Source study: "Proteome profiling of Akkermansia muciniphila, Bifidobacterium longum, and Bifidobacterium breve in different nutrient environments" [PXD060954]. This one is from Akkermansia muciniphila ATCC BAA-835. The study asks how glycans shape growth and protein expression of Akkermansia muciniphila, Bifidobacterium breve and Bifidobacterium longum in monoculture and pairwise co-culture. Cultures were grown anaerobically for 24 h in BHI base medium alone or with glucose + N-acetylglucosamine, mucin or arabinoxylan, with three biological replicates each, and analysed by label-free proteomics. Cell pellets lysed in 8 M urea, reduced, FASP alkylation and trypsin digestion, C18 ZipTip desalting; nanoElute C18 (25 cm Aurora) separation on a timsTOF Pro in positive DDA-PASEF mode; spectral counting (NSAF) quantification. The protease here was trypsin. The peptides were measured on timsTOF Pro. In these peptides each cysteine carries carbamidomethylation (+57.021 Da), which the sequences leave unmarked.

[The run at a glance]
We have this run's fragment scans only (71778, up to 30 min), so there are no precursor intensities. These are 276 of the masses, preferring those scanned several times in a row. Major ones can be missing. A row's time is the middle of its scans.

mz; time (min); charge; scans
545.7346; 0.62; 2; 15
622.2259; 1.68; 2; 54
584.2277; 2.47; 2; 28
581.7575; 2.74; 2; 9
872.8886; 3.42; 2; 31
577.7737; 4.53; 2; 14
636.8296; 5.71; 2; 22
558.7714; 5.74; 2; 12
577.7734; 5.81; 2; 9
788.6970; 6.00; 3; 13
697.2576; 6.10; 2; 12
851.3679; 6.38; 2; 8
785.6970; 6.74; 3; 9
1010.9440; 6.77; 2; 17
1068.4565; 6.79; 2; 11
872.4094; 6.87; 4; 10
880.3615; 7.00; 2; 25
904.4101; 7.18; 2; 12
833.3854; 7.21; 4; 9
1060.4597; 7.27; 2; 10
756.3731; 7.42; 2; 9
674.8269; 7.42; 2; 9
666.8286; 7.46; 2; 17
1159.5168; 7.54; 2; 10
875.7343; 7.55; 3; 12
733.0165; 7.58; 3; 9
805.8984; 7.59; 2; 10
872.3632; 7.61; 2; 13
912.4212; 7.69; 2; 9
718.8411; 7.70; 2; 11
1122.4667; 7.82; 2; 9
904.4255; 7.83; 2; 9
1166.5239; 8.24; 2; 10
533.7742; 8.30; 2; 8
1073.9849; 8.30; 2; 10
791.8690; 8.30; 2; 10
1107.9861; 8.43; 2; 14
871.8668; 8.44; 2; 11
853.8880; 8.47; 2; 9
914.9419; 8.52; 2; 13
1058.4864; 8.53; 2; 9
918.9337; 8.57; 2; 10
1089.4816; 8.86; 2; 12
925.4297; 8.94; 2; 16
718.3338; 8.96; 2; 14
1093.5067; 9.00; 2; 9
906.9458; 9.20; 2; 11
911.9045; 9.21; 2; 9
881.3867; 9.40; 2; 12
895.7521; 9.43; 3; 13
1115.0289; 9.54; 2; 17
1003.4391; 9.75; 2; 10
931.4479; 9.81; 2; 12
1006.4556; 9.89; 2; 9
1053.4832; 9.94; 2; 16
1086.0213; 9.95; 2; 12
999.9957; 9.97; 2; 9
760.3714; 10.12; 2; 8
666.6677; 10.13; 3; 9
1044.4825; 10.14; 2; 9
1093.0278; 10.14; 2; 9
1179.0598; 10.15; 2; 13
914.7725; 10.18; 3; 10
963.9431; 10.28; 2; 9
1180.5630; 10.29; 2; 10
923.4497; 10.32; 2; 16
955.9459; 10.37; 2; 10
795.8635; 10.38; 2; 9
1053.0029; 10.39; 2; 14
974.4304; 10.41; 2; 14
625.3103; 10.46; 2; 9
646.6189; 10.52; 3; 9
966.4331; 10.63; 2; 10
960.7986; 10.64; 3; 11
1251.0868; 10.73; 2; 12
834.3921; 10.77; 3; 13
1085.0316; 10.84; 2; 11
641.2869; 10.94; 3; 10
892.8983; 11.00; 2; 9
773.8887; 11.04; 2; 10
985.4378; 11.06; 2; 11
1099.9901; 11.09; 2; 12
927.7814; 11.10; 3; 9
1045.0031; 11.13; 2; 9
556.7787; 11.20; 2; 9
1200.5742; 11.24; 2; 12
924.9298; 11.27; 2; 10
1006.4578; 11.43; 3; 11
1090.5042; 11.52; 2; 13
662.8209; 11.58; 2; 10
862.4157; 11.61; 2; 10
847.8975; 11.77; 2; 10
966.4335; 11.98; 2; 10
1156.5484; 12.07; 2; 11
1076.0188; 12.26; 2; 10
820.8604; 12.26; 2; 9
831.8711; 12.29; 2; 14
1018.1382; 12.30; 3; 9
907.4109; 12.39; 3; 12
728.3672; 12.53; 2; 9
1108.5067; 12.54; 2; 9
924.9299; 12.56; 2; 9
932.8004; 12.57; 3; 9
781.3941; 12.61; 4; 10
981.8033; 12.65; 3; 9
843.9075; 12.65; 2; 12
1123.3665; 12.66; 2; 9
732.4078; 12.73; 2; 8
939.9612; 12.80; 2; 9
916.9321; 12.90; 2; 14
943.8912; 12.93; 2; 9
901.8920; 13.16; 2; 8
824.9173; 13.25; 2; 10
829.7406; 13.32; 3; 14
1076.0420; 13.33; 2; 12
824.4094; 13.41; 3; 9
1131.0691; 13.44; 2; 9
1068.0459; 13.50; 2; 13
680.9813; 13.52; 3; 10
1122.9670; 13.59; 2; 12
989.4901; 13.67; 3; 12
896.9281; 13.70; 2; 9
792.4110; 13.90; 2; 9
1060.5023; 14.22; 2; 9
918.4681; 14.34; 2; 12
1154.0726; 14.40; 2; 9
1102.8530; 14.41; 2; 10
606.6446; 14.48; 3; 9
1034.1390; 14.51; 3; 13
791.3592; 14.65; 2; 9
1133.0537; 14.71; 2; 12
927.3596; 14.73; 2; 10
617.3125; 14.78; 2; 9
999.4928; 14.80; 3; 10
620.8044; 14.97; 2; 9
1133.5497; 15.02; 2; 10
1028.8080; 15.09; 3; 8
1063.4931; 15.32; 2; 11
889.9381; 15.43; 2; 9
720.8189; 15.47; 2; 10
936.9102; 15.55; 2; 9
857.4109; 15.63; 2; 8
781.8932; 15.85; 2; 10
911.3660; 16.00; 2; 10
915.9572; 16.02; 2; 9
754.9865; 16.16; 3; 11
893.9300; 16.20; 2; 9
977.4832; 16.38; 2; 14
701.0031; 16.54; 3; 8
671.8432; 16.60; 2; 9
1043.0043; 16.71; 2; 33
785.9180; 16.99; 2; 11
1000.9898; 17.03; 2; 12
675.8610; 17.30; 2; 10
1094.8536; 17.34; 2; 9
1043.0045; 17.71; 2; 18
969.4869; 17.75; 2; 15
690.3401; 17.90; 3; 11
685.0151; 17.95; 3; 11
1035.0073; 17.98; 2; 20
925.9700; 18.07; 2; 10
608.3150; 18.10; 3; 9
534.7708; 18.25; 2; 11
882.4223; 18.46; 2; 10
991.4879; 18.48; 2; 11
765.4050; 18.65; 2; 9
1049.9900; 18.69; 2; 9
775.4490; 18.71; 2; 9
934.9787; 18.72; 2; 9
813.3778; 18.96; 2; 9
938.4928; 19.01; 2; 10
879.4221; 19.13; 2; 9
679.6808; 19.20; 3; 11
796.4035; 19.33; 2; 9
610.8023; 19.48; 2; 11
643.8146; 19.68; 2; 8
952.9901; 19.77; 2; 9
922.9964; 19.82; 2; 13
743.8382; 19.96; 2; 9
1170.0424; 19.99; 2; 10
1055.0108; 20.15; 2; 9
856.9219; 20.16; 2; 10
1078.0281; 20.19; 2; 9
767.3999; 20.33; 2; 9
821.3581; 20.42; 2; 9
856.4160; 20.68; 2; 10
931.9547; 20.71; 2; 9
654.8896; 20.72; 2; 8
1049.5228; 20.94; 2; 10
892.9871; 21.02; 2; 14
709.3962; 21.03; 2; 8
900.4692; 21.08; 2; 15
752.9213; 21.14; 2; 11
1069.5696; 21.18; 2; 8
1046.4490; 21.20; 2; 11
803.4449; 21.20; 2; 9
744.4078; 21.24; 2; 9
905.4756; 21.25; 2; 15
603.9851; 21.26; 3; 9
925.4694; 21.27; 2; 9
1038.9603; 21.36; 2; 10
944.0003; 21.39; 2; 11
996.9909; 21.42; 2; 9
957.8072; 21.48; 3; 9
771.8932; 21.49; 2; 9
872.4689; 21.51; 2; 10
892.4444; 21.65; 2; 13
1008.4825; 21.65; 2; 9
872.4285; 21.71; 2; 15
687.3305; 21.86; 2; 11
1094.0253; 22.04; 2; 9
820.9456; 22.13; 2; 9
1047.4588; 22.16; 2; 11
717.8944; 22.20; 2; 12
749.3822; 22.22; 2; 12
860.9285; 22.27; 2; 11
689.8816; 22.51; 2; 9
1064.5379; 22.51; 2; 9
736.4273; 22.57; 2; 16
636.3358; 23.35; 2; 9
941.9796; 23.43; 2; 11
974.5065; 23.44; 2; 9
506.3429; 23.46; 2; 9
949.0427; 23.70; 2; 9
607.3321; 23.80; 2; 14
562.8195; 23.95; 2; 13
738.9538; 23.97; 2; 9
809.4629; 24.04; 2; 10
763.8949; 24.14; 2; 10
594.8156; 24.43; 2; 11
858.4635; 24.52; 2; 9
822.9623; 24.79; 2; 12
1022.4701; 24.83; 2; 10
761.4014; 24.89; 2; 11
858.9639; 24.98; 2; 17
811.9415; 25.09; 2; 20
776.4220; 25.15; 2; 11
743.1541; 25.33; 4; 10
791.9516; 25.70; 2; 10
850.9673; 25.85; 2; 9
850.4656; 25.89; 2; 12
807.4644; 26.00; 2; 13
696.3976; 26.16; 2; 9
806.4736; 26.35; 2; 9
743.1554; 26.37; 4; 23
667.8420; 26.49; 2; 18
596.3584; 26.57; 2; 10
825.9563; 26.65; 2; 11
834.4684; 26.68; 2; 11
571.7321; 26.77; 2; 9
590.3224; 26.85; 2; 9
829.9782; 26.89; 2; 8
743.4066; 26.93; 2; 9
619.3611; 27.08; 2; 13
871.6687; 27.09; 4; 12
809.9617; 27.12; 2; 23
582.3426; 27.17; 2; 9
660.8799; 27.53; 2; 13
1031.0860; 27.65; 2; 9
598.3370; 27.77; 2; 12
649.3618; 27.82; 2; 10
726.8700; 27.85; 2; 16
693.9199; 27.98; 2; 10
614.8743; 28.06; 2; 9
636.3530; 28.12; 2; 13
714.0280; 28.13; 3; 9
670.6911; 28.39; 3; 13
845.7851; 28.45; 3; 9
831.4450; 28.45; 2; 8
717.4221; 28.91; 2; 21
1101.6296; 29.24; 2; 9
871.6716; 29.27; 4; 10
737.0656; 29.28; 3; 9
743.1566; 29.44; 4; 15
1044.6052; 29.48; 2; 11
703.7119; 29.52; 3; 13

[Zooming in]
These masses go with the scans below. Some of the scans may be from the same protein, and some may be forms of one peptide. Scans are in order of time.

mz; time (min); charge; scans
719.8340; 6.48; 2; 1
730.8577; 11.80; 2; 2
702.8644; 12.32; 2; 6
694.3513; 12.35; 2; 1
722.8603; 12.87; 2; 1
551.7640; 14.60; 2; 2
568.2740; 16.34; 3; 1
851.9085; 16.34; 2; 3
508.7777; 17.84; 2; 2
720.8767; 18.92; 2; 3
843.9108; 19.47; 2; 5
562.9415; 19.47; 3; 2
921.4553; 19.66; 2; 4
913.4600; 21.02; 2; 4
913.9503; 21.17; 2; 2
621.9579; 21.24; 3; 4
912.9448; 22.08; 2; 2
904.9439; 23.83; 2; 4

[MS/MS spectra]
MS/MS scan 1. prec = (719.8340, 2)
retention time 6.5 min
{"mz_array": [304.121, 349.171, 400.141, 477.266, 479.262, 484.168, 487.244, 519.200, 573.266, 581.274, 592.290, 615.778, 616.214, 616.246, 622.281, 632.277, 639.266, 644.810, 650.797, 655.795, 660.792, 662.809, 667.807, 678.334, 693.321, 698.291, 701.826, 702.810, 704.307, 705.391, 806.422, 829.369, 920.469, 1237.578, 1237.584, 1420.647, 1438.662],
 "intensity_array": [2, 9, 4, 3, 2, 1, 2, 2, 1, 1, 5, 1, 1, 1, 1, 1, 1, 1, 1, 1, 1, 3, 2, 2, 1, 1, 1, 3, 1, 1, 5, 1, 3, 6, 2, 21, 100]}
Fragment annotation: 349.171 [y3 +SDK], 477.266 [y4 +K], 592.290 [y5 +D], 806.422 [y7 +TL], 920.469 [y8 +N], 1237.584 [y11 +SET], 662.809 [y12(2+) +S], 519.200 [b5], 400.141 [b4-18], 616.214 [b6-17], 829.369 [b8-18], 1438.662 [parent]
Potential peptides:
#1 NSSETNTLDKSDK - 99%
From: Tetratricopeptide repeat protein (Amuc_1443, B2UKZ2)

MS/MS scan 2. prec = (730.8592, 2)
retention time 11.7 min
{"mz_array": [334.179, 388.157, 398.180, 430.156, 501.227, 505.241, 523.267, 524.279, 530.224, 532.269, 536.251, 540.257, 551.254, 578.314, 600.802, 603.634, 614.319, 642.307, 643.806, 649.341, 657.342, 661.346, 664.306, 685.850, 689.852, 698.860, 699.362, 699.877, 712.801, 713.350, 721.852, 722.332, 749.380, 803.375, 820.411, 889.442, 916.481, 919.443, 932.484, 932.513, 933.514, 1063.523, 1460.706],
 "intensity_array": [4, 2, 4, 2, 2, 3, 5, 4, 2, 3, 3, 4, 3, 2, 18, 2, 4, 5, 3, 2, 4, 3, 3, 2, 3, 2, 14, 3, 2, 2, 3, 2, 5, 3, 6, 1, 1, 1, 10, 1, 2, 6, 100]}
Fragment annotation: 524.279 [y4], 661.346 [y5 +H], 932.484 [y8 +LAS], 1063.523 [y9 +M], 532.269 [y9(2+)], 600.802 [y10(2+) +H], 657.342 [y11(2+) +L], 398.180 [b3 +M(+15.99)LH], 642.307 [b5 +ML], 713.350 [b6 +A], 643.806 [b11(2+)], 523.267 [y9-18(2+)], 578.314 [b5-64], 919.443 [b8-18], 698.860 [parent-64(2+)], 721.852 [parent-18(2+)], 1460.706 [parent], 388.157 [internal SHY]
Potential peptides:
#1 M(+15.99)LHMLASHYVSR - 99%
From: Tetratricopeptide repeat protein (Amuc_1443, B2UKZ2)

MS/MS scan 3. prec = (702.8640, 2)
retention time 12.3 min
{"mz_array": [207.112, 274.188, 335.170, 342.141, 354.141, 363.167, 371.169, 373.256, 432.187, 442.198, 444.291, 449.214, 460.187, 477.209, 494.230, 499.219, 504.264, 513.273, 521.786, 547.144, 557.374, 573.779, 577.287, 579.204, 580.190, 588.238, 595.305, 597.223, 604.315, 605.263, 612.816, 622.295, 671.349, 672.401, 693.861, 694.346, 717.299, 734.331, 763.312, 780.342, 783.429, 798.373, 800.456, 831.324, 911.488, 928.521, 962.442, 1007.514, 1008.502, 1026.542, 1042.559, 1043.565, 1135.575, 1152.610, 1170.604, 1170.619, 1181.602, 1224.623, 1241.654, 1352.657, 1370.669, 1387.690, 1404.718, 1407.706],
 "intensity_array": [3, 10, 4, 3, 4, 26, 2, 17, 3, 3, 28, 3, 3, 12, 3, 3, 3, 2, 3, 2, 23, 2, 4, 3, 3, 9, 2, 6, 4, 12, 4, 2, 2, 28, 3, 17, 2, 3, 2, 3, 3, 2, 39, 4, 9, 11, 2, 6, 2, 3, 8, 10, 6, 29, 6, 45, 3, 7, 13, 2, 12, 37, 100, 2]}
Fragment annotation: 274.188 [y2 +VR], 373.256 [y3 +V], 444.291 [y4 +A], 557.374 [y5 +L], 672.401 [y6 +D], 800.456 [y7 +Q], 928.521 [y8 +Q], 1042.559 [y9 +N], 521.786 [y9(2+)], 1170.619 [y10 +Q], 1241.654 [y11 +A], 363.167 [b3 +YAQ], 477.209 [b4 +N], 605.263 [b5 +Q], 783.429 [y7-17], 911.488 [y8-17], 513.273 [y9-17(2+)], 1152.610 [y10-18], 1224.623 [y11-17], 612.816 [y11-17(2+)], 460.187 [b4-17], 588.238 [b5-17], 831.324 [b7-17], 207.112 [a2], 335.170 [a3], 449.214 [a4], 693.861 [parent-18(2+)], 694.346 [parent-17(2+)], 1404.718 [parent], 371.169 [internal QNQ], 1043.565 [y9 iso1]
Potential peptides:
#1 YAQNQQDLAVVR - 99%
From: Tetratricopeptide repeat protein (Amuc_1443, B2UKZ2)

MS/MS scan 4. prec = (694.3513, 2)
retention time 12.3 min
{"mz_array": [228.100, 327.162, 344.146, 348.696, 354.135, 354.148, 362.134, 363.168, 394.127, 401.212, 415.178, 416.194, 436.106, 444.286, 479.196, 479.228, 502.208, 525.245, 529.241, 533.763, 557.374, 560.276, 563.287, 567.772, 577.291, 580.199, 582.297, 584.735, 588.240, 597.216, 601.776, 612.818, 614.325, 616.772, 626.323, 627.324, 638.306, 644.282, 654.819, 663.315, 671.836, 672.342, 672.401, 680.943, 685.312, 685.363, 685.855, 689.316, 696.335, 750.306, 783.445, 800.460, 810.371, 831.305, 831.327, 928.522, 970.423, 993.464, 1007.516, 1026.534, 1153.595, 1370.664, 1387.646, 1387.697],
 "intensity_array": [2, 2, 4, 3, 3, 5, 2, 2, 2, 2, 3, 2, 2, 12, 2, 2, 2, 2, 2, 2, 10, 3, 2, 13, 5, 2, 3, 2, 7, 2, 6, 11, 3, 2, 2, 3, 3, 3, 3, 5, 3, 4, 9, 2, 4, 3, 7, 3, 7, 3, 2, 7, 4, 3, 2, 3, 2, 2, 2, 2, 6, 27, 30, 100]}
Compared with scan 3, the neutral mass is about 17.03 Da lighter. The peaks in common include that scan's b3, y4, y5, y6, y7 and y8. Shifted by that mass: that scan's b5 to 588.240, y10 to 1153.595.
Fragment annotation: 444.286 [y4], 557.374 [y5 +L], 672.401 [y6 +D], 800.460 [y7 +Q], 928.522 [y8 +Q], 1153.595 [y10 +QN(-17.03)], 612.818 [y11(2+) +A], 363.168 [b3 +YAQ], 588.240 [b5 +N(-17.03)Q], 831.327 [b7 +QD], 1007.516 [y9-18], 1387.697 [parent]
Potential peptides:
#1 YAQN(-17.03)QQDLAVVR - 70%
From: Tetratricopeptide repeat protein (Amuc_1443, B2UKZ2), if the peptide is right

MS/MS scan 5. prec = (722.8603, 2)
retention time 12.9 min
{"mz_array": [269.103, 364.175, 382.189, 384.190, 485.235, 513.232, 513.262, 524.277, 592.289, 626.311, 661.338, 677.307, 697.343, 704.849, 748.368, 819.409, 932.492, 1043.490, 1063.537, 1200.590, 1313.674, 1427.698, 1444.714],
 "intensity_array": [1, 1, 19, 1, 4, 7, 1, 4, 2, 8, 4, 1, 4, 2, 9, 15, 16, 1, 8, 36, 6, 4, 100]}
Relative to scan 2, this peptide measures about 16.00 Da lighter. The peaks in common include that scan's y4, y5, y8 and y9. Shifted by that mass: scan 2's b3 to 382.189, b5 to 626.311, b6 to 697.343.
Fragment annotation: 524.277 [y4], 661.338 [y5 +H], 748.368 [y6 +S], 819.409 [y7 +A], 932.492 [y8 +L], 1063.537 [y9 +M], 1200.590 [y10 +H], 1313.674 [y11 +L], 382.189 [b3 +MLH], 513.232 [b4 +M], 626.311 [b5 +L], 697.343 [b6 +A], 592.289 [b10(2+)], 364.175 [b3-18], 485.235 [a4], 1444.714 [parent]
Potential peptides:
#1 MLHMLASHYVSR - 99%
From: Tetratricopeptide repeat protein (Amuc_1443, B2UKZ2)

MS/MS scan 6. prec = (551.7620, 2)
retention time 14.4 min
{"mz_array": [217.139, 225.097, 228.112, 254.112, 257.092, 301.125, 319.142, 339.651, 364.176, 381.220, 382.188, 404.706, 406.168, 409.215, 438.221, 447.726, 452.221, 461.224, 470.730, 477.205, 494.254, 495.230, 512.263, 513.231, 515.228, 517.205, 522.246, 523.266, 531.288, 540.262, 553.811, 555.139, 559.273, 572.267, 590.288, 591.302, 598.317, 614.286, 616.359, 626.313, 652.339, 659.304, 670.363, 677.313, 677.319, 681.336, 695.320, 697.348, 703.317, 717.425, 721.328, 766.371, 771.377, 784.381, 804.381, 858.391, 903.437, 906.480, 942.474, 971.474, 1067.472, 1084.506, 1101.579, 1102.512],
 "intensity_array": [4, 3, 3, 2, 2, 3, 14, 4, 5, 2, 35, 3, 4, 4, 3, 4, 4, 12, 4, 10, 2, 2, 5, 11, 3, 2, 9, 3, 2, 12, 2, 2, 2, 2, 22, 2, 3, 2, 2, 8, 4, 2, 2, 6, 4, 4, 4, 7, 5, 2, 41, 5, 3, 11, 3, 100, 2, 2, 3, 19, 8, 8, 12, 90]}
Against scan 5, this peptide measures about 342.20 Da lighter. The peaks in common include that scan's b3, b4, b5 and b6. Moved by the same mass: that scan's y5 to 319.142 (y2 here), y6 to 406.168 (y3 here), y7 to 477.205 (y4 here), y8 to 590.288 (y5 here), y9 to 721.328 (y6 here).
Fragment annotation: 319.142 [y2 +HY], 406.168 [y3 +S], 477.205 [y4 +A], 590.288 [y5 +L], 721.328 [y6 +M], 858.391 [y7 +H], 971.474 [y8 +L], 382.188 [b3 +MLH], 513.231 [b4 +M], 626.313 [b5 +L], 697.348 [b6 +A], 784.381 [b7 +S], 461.224 [b8(2+) +H], 703.317 [y6-18], 364.176 [b3-18], 495.230 [b4-18], 766.371 [b7-18], 903.437 [b8-18], 452.221 [b8-18(2+)], 217.139 [a2], 598.317 [a5], 1102.512 [parent], 225.097 [internal SH], 409.215 [internal LASH]
Potential peptides:
#1 MLHMLASHY - 99%
From: Tetratricopeptide repeat protein (Amuc_1443, B2UKZ2)

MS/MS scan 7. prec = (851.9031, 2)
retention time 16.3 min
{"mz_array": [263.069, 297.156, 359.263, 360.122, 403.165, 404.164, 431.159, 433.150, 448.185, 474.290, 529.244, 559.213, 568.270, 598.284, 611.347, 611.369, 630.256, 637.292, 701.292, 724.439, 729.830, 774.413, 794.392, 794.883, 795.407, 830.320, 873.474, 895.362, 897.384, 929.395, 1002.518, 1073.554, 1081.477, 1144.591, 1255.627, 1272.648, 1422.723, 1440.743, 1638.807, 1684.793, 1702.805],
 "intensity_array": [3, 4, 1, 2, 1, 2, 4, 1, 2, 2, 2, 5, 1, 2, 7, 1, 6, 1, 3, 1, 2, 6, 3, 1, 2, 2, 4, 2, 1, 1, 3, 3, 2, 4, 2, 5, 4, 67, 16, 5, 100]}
Fragment annotation: 359.263 [y3 +LVK], 474.290 [y4 +D], 611.347 [y5 +H], 774.413 [y6 +Y], 873.474 [y7 +V], 1002.518 [y8 +E], 1073.554 [y9 +A], 1144.591 [y10 +A], 1272.648 [y11 +Q], 1440.743 [y13 +PA], 794.392 [y14(2+) +M(+15.99)], 263.069 [b2 +DM(+15.99)], 360.122 [b3 +P], 431.159 [b4 +A], 559.213 [b5 +Q], 630.256 [b6 +A], 701.292 [b7 +A], 830.320 [b8 +E], 929.395 [b9 +V], 1255.627 [y11-17], 1422.723 [y13-18], 637.292 [b7-64], 403.165 [a4], 1702.805 [parent], 297.156 [internal PAQ], 568.270 [internal PAQAAE]
Potential peptides:
#1 DM(+15.99)PAQAAEVYHDLVK - 99%
From: Tetratricopeptide repeat protein (Amuc_1443, B2UKZ2)

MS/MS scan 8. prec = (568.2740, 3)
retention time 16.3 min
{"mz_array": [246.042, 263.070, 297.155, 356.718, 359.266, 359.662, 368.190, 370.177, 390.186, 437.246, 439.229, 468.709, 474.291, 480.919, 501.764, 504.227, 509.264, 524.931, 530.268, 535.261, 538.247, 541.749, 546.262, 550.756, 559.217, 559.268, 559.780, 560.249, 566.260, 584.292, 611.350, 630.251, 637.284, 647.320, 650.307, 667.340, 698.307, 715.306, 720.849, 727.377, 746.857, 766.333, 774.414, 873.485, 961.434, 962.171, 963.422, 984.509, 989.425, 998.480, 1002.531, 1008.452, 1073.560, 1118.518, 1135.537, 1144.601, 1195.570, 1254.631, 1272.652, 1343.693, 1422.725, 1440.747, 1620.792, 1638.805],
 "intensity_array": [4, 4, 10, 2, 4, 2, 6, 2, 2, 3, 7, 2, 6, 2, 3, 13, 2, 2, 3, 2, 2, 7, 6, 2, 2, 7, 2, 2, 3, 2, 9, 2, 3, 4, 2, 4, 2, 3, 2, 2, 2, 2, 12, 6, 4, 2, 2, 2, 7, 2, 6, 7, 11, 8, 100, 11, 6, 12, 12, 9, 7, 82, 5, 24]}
The same neutral mass as scan 7, in a different charge state and at about the same time. Shared peaks include scan 7's y5, y6, y7, y8, y9, y10, y11 and y13.
Fragment annotation: 359.266 [y3 +LVK], 474.291 [y4 +D], 611.350 [y5 +H], 774.414 [y6 +Y], 873.485 [y7 +V], 437.246 [y7(2+)], 1002.531 [y8 +E], 501.764 [y8(2+)], 1073.560 [y9 +A], 1144.601 [y10 +A], 1272.652 [y11 +Q], 1343.693 [y12 +A], 1440.747 [y13 +P], 480.919 [y13(3+)], 263.070 [b2 +DM(+15.99)], 559.217 [b5 +PAQ], 630.251 [b6 +A], 984.509 [y8-18], 1254.631 [y11-18], 1422.725 [y13-18], 566.260 [b6-64], 766.333 [b8-64], 297.155 [internal PAQ], 368.190 [internal PAQA], 439.229 [internal PAQAA]
Potential peptides:
#1 DM(+15.99)PAQAAEVYHDLVK - 99%
From: Tetratricopeptide repeat protein (Amuc_1443, B2UKZ2)

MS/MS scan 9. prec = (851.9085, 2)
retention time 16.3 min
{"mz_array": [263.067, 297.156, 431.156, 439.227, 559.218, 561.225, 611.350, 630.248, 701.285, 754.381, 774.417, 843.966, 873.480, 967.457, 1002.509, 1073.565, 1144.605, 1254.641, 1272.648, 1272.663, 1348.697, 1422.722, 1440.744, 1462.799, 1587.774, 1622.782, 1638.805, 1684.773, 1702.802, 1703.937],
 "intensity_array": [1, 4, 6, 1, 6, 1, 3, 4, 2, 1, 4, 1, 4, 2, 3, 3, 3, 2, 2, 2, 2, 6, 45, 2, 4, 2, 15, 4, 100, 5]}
The same neutral mass as scan 8, at another charge and at about the same time. The peaks in common include that scan's y5, y6, y7, y8, y9, y10, y11 and y13.
Fragment annotation: 611.350 [y5], 774.417 [y6 +Y], 873.480 [y7 +V], 1002.509 [y8 +E], 1073.565 [y9 +A], 1144.605 [y10 +A], 1272.663 [y11 +Q], 1440.744 [y13 +PA], 1587.774 [y14 +M(+15.99)], 263.067 [b2 +DM(+15.99)], 431.156 [b4 +PA], 559.218 [b5 +Q], 630.248 [b6 +A], 701.285 [b7 +A], 1254.641 [y11-18], 1422.722 [y13-18], 1702.802 [parent], 297.156 [internal PAQ], 439.227 [internal PAQAA]
Potential peptides:
#1 DM(+15.99)PAQAAEVYHDLVK - 99%
From: Tetratricopeptide repeat protein (Amuc_1443, B2UKZ2)

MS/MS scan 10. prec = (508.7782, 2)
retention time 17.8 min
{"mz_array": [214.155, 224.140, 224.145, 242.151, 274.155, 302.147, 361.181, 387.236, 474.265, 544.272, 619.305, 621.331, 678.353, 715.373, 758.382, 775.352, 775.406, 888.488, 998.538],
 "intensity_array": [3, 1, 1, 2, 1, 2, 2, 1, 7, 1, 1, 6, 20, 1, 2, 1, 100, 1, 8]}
Fragment annotation: 361.181 [y3 +EGR], 474.265 [y4 +L], 621.331 [y5 +F], 678.353 [y6 +G], 775.406 [y7 +P], 888.488 [y8 +L], 242.151 [b2 +QL], 758.382 [y7-17], 224.140 [b2-18], 214.155 [a2], 302.147 [internal PGF], 544.272 [internal PGFLE]
Potential peptides:
#1 QLPGFLEGR - 99%
From: Tetratricopeptide repeat protein (Amuc_1443, B2UKZ2)

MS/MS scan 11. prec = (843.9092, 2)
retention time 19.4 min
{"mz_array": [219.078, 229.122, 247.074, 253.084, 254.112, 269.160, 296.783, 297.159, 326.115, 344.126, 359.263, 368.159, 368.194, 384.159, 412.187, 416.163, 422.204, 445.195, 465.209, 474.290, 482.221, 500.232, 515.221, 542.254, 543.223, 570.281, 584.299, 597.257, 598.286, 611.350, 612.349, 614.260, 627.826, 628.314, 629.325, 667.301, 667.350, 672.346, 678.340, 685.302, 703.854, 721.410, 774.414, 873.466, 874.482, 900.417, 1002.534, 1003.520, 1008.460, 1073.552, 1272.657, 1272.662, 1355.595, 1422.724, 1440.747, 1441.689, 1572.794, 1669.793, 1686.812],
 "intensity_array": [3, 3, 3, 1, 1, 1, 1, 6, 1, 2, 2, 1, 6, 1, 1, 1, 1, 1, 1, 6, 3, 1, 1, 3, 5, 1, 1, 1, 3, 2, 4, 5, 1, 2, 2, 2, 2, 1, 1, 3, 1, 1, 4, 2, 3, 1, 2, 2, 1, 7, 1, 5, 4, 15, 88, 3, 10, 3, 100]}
Compared with scan 7, the neutral mass is about 15.99 Da lighter. Recurring here: that scan's y3, y4, y5, y6, y8, y9, y11 and y13. Shifted by that mass: that scan's b2 to 247.074, b3 to 344.126, b5 to 543.223, b6 to 614.260, b7 to 685.302.
Fragment annotation: 359.263 [y3 +LVK], 474.290 [y4 +D], 611.350 [y5 +H], 774.414 [y6 +Y], 1002.534 [y8 +EV], 1073.552 [y9 +A], 1272.657 [y11 +QA], 672.346 [y12(2+) +A], 1440.747 [y13 +P], 247.074 [b2 +DM], 344.126 [b3 +P], 543.223 [b5 +AQ], 614.260 [b6 +A], 685.302 [b7 +A], 627.826 [y11-18(2+)], 628.314 [y11-17(2+)], 1422.724 [y13-18], 326.115 [b3-18], 219.078 [a2], 1686.812 [parent], 368.194 [internal PAQA], 515.221 [internal VYHD]
Potential peptides:
#1 DMPAQAAEVYHDLVK - 99%
From: Tetratricopeptide repeat protein (Amuc_1443, B2UKZ2)

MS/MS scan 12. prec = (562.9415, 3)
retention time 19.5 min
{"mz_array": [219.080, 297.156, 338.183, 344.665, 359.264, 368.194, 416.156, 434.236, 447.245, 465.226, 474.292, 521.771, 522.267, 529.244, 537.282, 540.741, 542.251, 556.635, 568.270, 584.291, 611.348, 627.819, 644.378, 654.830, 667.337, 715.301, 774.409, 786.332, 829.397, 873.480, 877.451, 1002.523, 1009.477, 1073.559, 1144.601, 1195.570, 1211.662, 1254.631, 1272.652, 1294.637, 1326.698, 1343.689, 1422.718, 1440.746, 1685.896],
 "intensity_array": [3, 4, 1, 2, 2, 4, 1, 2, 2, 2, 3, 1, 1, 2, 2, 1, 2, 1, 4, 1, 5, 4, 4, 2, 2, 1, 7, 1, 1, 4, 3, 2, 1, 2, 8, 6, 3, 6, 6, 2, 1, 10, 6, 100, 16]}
The same neutral mass as scan 11, at another charge and at about the same time. Recurring here: scan 11's y3, y4, y5, y6, y8, y9, y11 and y13.
Fragment annotation: 359.264 [y3 +LVK], 474.292 [y4 +D], 611.348 [y5 +H], 774.409 [y6 +Y], 873.480 [y7 +V], 1002.523 [y8 +E], 1073.559 [y9 +A], 537.282 [y9(2+)], 1144.601 [y10 +A], 1272.652 [y11 +Q], 1343.689 [y12 +A], 1440.746 [y13 +P], 1254.631 [y11-18], 627.819 [y11-18(2+)], 1422.718 [y13-18], 219.080 [a2], 297.156 [internal PAQ], 368.194 [internal PAQA], 416.156 [internal YHD], 568.270 [internal PAQAAE]
Potential peptides:
#1 DMPAQAAEVYHDLVK - 99%
From: Tetratricopeptide repeat protein (Amuc_1443, B2UKZ2)
Apparently also in the isolation window: HSLHPDIEIPITWK [z=3] - 338.183 [b3], 434.236 [y3], 644.378 [y5], 1211.662 [y10]

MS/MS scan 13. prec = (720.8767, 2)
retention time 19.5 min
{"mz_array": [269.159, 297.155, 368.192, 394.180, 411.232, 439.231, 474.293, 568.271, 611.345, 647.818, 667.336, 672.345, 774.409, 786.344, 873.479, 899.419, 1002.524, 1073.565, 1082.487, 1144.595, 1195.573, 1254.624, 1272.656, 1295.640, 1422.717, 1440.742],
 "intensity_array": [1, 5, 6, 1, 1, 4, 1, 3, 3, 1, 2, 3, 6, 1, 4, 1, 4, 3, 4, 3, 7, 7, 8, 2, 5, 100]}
Compared with scan 12, the neutral mass is about 246.06 Da lighter. The peaks in common include scan 12's y4, y5, y6, y7, y8, y9, y10 and y11.
Fragment annotation: 474.293 [y4], 611.345 [y5 +H], 774.409 [y6 +Y], 873.479 [y7 +V], 1002.524 [y8 +E], 1073.565 [y9 +A], 1144.595 [y10 +A], 1272.656 [y11 +Q], 672.345 [y12(2+) +A], 297.155 [b3 +PAQ], 368.192 [b4 +A], 439.231 [b5 +A], 568.271 [b6 +E], 667.336 [b7 +V], 1082.487 [b10 +YHD], 1195.573 [b11 +L], 647.818 [b12(2+) +V], 269.159 [a3], 411.232 [a5], 1440.742 [parent]
Potential peptides:
#1 PAQAAEVYHDLVK - 99%
From: Tetratricopeptide repeat protein (Amuc_1443, B2UKZ2)

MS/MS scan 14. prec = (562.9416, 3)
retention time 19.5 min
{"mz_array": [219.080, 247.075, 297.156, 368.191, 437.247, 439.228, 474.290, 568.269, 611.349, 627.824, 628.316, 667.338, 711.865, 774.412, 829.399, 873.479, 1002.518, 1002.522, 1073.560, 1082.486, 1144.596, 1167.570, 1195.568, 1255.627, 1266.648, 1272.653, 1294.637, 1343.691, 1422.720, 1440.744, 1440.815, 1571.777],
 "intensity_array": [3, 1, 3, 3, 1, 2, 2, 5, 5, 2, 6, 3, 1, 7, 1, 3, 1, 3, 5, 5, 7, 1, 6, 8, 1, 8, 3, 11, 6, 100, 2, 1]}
Same precursor as scan 12 and at about the same time. The peaks in common include scan 12's y6, y7, y8, y9, y10, y11, y12 and y13.
Fragment annotation: 474.290 [y4], 611.349 [y5 +H], 774.412 [y6 +Y], 873.479 [y7 +V], 437.247 [y7(2+)], 1002.522 [y8 +E], 1073.560 [y9 +A], 1144.596 [y10 +A], 1272.653 [y11 +Q], 1343.691 [y12 +A], 1440.744 [y13 +P], 1571.777 [y14 +M], 247.075 [b2 +DM], 1255.627 [y11-17], 627.824 [y11-18(2+)], 628.316 [y11-17(2+)], 711.865 [y13-18(2+)], 219.080 [a2], 297.156 [internal PAQ], 368.191 [internal PAQA], 439.228 [internal PAQAA], 568.269 [internal PAQAAE]
Potential peptides:
#1 DMPAQAAEVYHDLVK - 99%
From: Tetratricopeptide repeat protein (Amuc_1443, B2UKZ2)

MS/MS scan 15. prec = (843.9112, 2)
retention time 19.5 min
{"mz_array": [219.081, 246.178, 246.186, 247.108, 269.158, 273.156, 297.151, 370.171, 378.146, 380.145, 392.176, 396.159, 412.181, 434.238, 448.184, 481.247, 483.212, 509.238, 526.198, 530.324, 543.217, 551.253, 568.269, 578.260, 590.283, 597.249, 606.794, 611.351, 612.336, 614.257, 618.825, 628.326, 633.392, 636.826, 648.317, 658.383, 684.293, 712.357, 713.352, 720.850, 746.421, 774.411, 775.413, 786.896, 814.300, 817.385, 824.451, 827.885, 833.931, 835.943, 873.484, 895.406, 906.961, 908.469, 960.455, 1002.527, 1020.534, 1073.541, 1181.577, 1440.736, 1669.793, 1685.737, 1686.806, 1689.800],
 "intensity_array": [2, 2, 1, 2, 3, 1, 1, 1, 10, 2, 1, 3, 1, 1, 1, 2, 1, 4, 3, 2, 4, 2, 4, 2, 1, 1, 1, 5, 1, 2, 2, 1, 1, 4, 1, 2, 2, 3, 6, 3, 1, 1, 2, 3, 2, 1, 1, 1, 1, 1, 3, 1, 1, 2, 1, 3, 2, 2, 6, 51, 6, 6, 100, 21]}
Same precursor as scan 11 and at about the same time. Shared peaks include that scan's b5, b6, y5, y6, y8, y9 and y13.
Fragment annotation: 246.178 [y2 +VK], 611.351 [y5 +HDL], 774.411 [y6 +Y], 873.484 [y7 +V], 1002.527 [y8 +E], 1073.541 [y9 +A], 636.826 [y11(2+) +QA], 1440.736 [y13 +PA], 543.217 [b5], 614.257 [b6 +A], 628.326 [y11-17(2+)], 712.357 [y13-17(2+)], 526.198 [b5-17], 895.406 [b9-18], 219.081 [a2], 1686.806 [parent], 392.176 [internal EVY], 568.269 [internal PAQAAE]
Potential peptides:
#1 DMPAQAAEVYHDLVK - 99%
From: Tetratricopeptide repeat protein (Amuc_1443, B2UKZ2)

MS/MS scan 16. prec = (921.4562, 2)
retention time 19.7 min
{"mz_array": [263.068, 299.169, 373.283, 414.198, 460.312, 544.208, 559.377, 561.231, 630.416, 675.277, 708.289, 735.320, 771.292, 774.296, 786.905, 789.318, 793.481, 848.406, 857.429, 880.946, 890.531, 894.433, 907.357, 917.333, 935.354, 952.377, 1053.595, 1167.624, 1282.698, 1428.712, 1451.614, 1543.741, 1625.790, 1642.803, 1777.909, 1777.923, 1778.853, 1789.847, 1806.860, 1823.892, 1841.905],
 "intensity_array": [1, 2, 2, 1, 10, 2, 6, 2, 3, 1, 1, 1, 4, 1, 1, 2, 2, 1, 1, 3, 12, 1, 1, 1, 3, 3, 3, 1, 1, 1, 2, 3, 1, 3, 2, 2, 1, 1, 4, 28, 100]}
Fragment annotation: 373.283 [y3 +LLK], 460.312 [y4 +S], 559.377 [y5 +V], 630.416 [y6 +A], 793.481 [y7 +Y], 890.531 [y8 +P], 1053.595 [y9 +Y], 1167.624 [y10 +N], 1428.712 [y12 +M(+15.99)N], 1543.741 [y13 +D], 1642.803 [y14 +V], 857.429 [y15(2+) +A], 299.169 [b3 +QAV], 414.198 [b4 +D], 561.231 [b5 +M(+15.99)], 675.277 [b6 +N], 789.318 [b7 +N], 952.377 [b8 +Y], 1625.790 [y14-17], 544.208 [b5-17], 935.354 [b8-17], 1451.614 [b13-18], 1841.905 [parent]
Potential peptides:
#1 QAVDM(+15.99)NNYPYAVSLLK - 99%
From: Tetratricopeptide repeat protein (Amuc_1443, B2UKZ2)

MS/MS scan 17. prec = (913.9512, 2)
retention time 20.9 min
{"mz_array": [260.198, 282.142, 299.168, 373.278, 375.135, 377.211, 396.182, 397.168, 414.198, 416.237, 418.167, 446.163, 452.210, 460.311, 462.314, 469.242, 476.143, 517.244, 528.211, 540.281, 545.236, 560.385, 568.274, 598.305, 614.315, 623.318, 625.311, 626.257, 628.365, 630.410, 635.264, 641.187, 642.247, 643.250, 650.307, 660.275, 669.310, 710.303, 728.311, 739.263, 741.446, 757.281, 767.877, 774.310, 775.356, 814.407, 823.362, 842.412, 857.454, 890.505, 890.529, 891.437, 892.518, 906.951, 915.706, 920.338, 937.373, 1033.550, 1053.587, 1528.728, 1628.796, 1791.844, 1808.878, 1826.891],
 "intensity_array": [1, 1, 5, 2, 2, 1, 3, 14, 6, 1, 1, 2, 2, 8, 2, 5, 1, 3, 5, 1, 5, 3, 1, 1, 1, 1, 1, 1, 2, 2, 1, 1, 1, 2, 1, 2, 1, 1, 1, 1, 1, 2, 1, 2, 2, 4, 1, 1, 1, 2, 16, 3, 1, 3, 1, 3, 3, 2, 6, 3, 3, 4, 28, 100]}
Compared with scan 16, the neutral mass is about 15.01 Da lighter. Recurring here: that scan's b3, b4, y3, y4, y6, y8 and y9. Shifted by that mass: that scan's b6 to 660.275, b7 to 774.310, b8 to 937.373, y13 to 1528.728.
Fragment annotation: 260.198 [y2 +LK], 373.278 [y3 +L], 460.311 [y4 +S], 630.410 [y6 +AV], 890.529 [y8 +PY], 1053.587 [y9 +Y], 1528.728 [y13], 814.407 [y14(2+) +V], 299.168 [b3 +QAV], 414.198 [b4 +D], 545.236 [b5 +M], 660.275 [b6 +N(+0.98)], 774.310 [b7 +N], 937.373 [b8 +Y], 282.142 [b3-17], 396.182 [b4-18], 397.168 [b4-17], 528.211 [b5-17], 642.247 [b6-18], 643.250 [b6-17], 757.281 [b7-17], 920.338 [b8-17], 517.244 [a5], 1826.891 [parent], 476.143 [internal DMN(+0.98)N]
Potential peptides:
#1 QAVDMN(+0.98)NYPYAVSLLK - 55%
#2 QAVDMNN(+0.98)YPYAVSLLK - 45%
From: Tetratricopeptide repeat protein (Amuc_1443, B2UKZ2)

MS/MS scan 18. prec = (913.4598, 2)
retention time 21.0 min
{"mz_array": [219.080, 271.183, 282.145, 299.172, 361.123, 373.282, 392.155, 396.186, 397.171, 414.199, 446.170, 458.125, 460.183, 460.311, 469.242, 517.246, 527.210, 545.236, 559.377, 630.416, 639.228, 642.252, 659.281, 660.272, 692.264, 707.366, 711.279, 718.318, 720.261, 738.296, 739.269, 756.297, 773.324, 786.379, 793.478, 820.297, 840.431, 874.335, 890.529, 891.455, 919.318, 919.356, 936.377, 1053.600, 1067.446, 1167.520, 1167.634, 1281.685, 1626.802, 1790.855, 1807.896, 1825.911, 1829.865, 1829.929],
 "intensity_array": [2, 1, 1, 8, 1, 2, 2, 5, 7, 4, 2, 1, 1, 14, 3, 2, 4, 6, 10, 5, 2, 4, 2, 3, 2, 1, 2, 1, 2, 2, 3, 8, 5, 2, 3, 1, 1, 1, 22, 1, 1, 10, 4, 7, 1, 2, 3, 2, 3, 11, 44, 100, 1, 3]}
Compared with scan 16, this peptide measures about 15.99 Da lighter. The peaks in common include that scan's y3, y4, y5, y6, y7, y8, y9 and y10. Moved by the same mass: that scan's b5 to 545.236, b6 to 659.281, b7 to 773.324, b8 to 936.377, y14 to 1626.802.
Fragment annotation: 373.282 [y3 +LLK], 460.311 [y4 +S], 559.377 [y5 +V], 630.416 [y6 +A], 793.478 [y7 +Y], 890.529 [y8 +P], 1053.600 [y9 +Y], 1167.634 [y10 +N], 1281.685 [y11 +N], 1626.802 [y14 +VDM], 299.172 [b3 +QAV], 414.199 [b4 +D], 545.236 [b5 +M], 659.281 [b6 +N], 773.324 [b7 +N], 936.377 [b8 +Y], 840.431 [y15-18(2+)], 282.145 [b3-17], 396.186 [b4-18], 397.171 [b4-17], 642.252 [b6-17], 756.297 [b7-17], 919.356 [b8-17], 517.246 [a5], 1825.911 [parent], 392.155 [internal NNY], 460.183 [internal VDMN]
Potential peptides:
#1 QAVDMNNYPYAVSLLK - 99%
From: Tetratricopeptide repeat protein (Amuc_1443, B2UKZ2)

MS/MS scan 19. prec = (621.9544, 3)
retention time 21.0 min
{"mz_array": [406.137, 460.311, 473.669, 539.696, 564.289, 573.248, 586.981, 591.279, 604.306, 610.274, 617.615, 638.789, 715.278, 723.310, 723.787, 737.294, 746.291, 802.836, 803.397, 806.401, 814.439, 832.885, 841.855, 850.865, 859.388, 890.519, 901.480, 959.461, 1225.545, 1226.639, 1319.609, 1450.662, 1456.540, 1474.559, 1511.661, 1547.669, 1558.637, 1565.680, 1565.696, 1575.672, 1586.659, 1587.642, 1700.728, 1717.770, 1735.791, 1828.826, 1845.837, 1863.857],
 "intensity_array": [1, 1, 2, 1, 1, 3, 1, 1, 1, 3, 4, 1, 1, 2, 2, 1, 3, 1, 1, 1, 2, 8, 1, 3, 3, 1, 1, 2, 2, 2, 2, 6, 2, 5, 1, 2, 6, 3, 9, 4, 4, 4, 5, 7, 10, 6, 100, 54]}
Fragment annotation: no assignments
Potential peptides: not identified

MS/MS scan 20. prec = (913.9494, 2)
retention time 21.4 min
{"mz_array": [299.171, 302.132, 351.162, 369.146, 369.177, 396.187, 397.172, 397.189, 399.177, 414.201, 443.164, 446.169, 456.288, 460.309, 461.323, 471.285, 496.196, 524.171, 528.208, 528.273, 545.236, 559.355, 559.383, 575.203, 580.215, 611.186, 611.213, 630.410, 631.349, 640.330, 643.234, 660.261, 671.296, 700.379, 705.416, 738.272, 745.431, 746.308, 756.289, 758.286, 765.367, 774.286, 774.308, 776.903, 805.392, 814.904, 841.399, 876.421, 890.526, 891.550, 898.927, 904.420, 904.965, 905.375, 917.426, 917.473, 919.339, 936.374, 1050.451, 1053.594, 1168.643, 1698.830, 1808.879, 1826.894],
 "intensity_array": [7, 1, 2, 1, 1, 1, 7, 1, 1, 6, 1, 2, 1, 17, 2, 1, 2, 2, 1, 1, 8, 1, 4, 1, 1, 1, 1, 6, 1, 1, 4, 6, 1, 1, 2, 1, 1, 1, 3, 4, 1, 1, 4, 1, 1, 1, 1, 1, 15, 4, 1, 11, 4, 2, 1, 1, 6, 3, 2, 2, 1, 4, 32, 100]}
Relative to scan 18, the neutral mass is about 0.98 Da heavier. Shared peaks include that scan's b3, b4, b5, y4, y5, y6, y8 and y9. Moved by the same mass: scan 18's b6 to 660.261, b7 to 774.308.
Fragment annotation: 460.309 [y4], 559.383 [y5 +V], 630.410 [y6 +A], 890.526 [y8 +PY], 1053.594 [y9 +Y], 1698.830 [y15], 299.171 [b3 +QAV], 414.201 [b4 +D], 545.236 [b5 +M], 660.261 [b6 +N(+0.98)], 774.308 [b7 +N], 805.392 [y14-18(2+)], 841.399 [y15-17(2+)], 396.187 [b4-18], 397.172 [b4-17], 528.208 [b5-17], 643.234 [b6-17], 756.289 [b7-18], 919.339 [b8-18], 746.308 [a7], 1826.894 [parent]
Potential peptides:
#1 QAVDMN(+0.98)NYPYAVSLLK - 98%
From: Tetratricopeptide repeat protein (Amuc_1443, B2UKZ2)

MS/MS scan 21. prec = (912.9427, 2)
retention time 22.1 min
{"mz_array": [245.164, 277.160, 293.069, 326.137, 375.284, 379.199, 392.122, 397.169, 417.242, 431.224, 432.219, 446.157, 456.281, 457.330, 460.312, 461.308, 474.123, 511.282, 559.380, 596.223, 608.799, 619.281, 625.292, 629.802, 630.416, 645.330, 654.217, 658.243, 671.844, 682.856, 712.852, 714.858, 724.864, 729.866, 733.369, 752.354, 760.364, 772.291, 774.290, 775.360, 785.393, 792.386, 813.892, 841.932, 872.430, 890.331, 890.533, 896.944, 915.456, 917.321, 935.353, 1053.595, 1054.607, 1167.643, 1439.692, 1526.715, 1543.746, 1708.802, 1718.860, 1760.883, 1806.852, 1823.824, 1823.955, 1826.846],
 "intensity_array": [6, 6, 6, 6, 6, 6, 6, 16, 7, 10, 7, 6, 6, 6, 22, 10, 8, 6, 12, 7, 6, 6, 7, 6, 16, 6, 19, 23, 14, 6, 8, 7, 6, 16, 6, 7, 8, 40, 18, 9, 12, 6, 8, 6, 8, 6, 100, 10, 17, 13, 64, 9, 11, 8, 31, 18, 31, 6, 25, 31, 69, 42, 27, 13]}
Relative to scan 16, this peptide measures about 17.03 Da lighter. The peaks in common include that scan's y4, y5, y6, y8, y9, y10 and y13. Shifted by that mass: scan 16's b4 to 397.169, b6 to 658.243, b7 to 772.291, b8 to 935.353.
Fragment annotation: 460.312 [y4], 559.380 [y5 +V], 630.416 [y6 +A], 890.533 [y8 +PY], 1053.595 [y9 +Y], 1167.643 [y10 +N], 714.858 [y12(2+) +M(+15.99)N], 1543.746 [y13 +D], 397.169 [b4], 658.243 [b6 +M(+15.99)N], 772.291 [b7 +N], 935.353 [b8 +Y], 1526.715 [y13-17], 431.224 [internal PYAV], 1054.607 [y9 iso1]
Potential peptides:
#1 (-17.03)-QAVDM(+15.99)NNYPYAVSLLK - 99%
From: Tetratricopeptide repeat protein (Amuc_1443, B2UKZ2)

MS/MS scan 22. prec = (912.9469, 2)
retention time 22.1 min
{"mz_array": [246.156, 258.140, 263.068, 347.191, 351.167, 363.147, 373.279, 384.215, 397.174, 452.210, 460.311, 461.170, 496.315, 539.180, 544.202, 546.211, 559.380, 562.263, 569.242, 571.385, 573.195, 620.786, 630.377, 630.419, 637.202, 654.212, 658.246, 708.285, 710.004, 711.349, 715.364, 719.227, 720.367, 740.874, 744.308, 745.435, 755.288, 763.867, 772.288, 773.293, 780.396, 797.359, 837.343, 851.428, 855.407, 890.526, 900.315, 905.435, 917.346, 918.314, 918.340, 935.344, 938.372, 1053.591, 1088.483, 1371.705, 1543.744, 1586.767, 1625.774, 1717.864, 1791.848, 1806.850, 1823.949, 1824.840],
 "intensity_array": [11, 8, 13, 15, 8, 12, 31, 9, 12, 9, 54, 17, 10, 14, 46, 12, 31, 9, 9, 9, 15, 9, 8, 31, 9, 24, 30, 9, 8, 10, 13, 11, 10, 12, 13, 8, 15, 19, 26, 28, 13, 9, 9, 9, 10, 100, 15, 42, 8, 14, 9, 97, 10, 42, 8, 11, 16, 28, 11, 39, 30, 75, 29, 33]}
The same precursor as scan 21 and at about the same time. Recurring here: scan 21's b7, b8, y4, y5, y6, y8, y9 and y13.
Fragment annotation: 373.279 [y3 +LLK], 460.311 [y4 +S], 559.380 [y5 +V], 630.419 [y6 +A], 890.526 [y8 +PY], 1053.591 [y9 +Y], 1543.744 [y13], 397.174 [b4], 544.202 [b5 +M(+15.99)], 658.246 [b6 +N], 772.288 [b7 +N], 935.344 [b8 +Y], 763.867 [y13-17(2+)], 1625.774 [y14-17], 917.346 [b8-18], 918.340 [b8-17], 263.068 [internal DM(+15.99)]
Potential peptides:
#1 (-17.03)-QAVDM(+15.99)NNYPYAVSLLK - 99%
From: Tetratricopeptide repeat protein (Amuc_1443, B2UKZ2)

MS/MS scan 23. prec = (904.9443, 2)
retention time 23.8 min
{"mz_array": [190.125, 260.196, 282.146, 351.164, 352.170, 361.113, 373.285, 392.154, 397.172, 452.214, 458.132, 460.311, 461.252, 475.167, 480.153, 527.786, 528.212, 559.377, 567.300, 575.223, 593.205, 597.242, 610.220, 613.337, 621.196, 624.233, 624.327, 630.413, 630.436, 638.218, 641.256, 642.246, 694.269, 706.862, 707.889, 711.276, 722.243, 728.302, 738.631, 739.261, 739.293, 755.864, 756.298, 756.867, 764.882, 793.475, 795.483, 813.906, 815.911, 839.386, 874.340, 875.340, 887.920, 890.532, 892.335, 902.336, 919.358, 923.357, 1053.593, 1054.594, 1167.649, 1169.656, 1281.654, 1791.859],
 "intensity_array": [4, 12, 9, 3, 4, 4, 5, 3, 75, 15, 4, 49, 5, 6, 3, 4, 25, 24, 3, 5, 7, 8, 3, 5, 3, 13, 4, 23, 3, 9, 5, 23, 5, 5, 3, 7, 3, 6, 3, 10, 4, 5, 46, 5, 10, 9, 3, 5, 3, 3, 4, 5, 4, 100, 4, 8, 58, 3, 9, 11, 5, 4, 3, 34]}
Against scan 21, the neutral mass is about 16.00 Da lighter. Recurring here: that scan's b4, y4, y5, y6, y8, y9 and y10. Moved by the same mass, divided by the ion's charge: scan 21's b6 to 642.246, b7 to 756.298, b8 to 919.358, y12(2+) to 706.862.
Fragment annotation: 260.196 [y2 +LK], 373.285 [y3 +L], 460.311 [y4 +S], 559.377 [y5 +V], 630.413 [y6 +A], 793.475 [y7 +Y], 890.532 [y8 +P], 1053.593 [y9 +Y], 1167.649 [y10 +N], 706.862 [y12(2+) +MN], 813.906 [y14(2+) +VD], 282.146 [b3 +(-17.03)-QAV], 397.172 [b4 +D], 528.212 [b5 +M], 642.246 [b6 +N], 756.298 [b7 +N], 919.358 [b8 +Y], 755.864 [y13-17(2+)], 624.233 [b6-18], 739.261 [b7-17], 902.336 [b8-17], 728.302 [a7], 392.154 [internal NNY], 1054.594 [y9 iso1]
Potential peptides:
#1 (-17.03)-QAVDMNNYPYAVSLLK - 99%
From: Tetratricopeptide repeat protein (Amuc_1443, B2UKZ2)

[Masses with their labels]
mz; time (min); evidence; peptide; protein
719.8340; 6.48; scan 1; NSSETNTLDKSDK; Tetratricopeptide repeat protein (B2UKZ2)
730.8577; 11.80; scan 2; M(+15.99)LHMLASHYVSR; Tetratricopeptide repeat protein (B2UKZ2)
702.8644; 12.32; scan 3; YAQNQQDLAVVR; Tetratricopeptide repeat protein (B2UKZ2)
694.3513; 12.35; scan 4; YAQN(-17.03)QQDLAVVR (uncertain); Tetratricopeptide repeat protein (B2UKZ2), if the peptide is right
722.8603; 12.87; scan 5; MLHMLASHYVSR; Tetratricopeptide repeat protein (B2UKZ2)
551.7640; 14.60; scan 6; MLHMLASHY; Tetratricopeptide repeat protein (B2UKZ2)
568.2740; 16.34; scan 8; DM(+15.99)PAQAAEVYHDLVK; Tetratricopeptide repeat protein (B2UKZ2)
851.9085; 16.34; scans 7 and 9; DM(+15.99)PAQAAEVYHDLVK; Tetratricopeptide repeat protein (B2UKZ2)
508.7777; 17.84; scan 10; QLPGFLEGR; Tetratricopeptide repeat protein (B2UKZ2)
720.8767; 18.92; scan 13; PAQAAEVYHDLVK; Tetratricopeptide repeat protein (B2UKZ2)
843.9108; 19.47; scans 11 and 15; DMPAQAAEVYHDLVK; Tetratricopeptide repeat protein (B2UKZ2)
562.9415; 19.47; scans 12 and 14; DMPAQAAEVYHDLVK; Tetratricopeptide repeat protein (B2UKZ2)
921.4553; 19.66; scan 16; QAVDM(+15.99)NNYPYAVSLLK; Tetratricopeptide repeat protein (B2UKZ2)
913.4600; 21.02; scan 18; QAVDMNNYPYAVSLLK; Tetratricopeptide repeat protein (B2UKZ2)
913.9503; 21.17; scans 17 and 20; QAVDMN(+0.98)NYPYAVSLLK; Tetratricopeptide repeat protein (B2UKZ2)
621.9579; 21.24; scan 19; unassigned; -
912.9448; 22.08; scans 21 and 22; (-17.03)-QAVDM(+15.99)NNYPYAVSLLK; Tetratricopeptide repeat protein (B2UKZ2)
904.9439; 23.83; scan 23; (-17.03)-QAVDMNNYPYAVSLLK; Tetratricopeptide repeat protein (B2UKZ2)

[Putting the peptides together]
- Scans 1, 2, 3, 5, 6, 7, 8, 9, 10, 11, 12, 13, 14, 15, 16, 17, 18, 20, 21, 22 and 23: 8 peptides of Tetratricopeptide repeat protein (Amuc_1443, B2UKZ2). These scans cover residues 23-38, 43-51, 142-168, 206-218 and 237-248 of its 460 residues. Scan 4 may belong here too.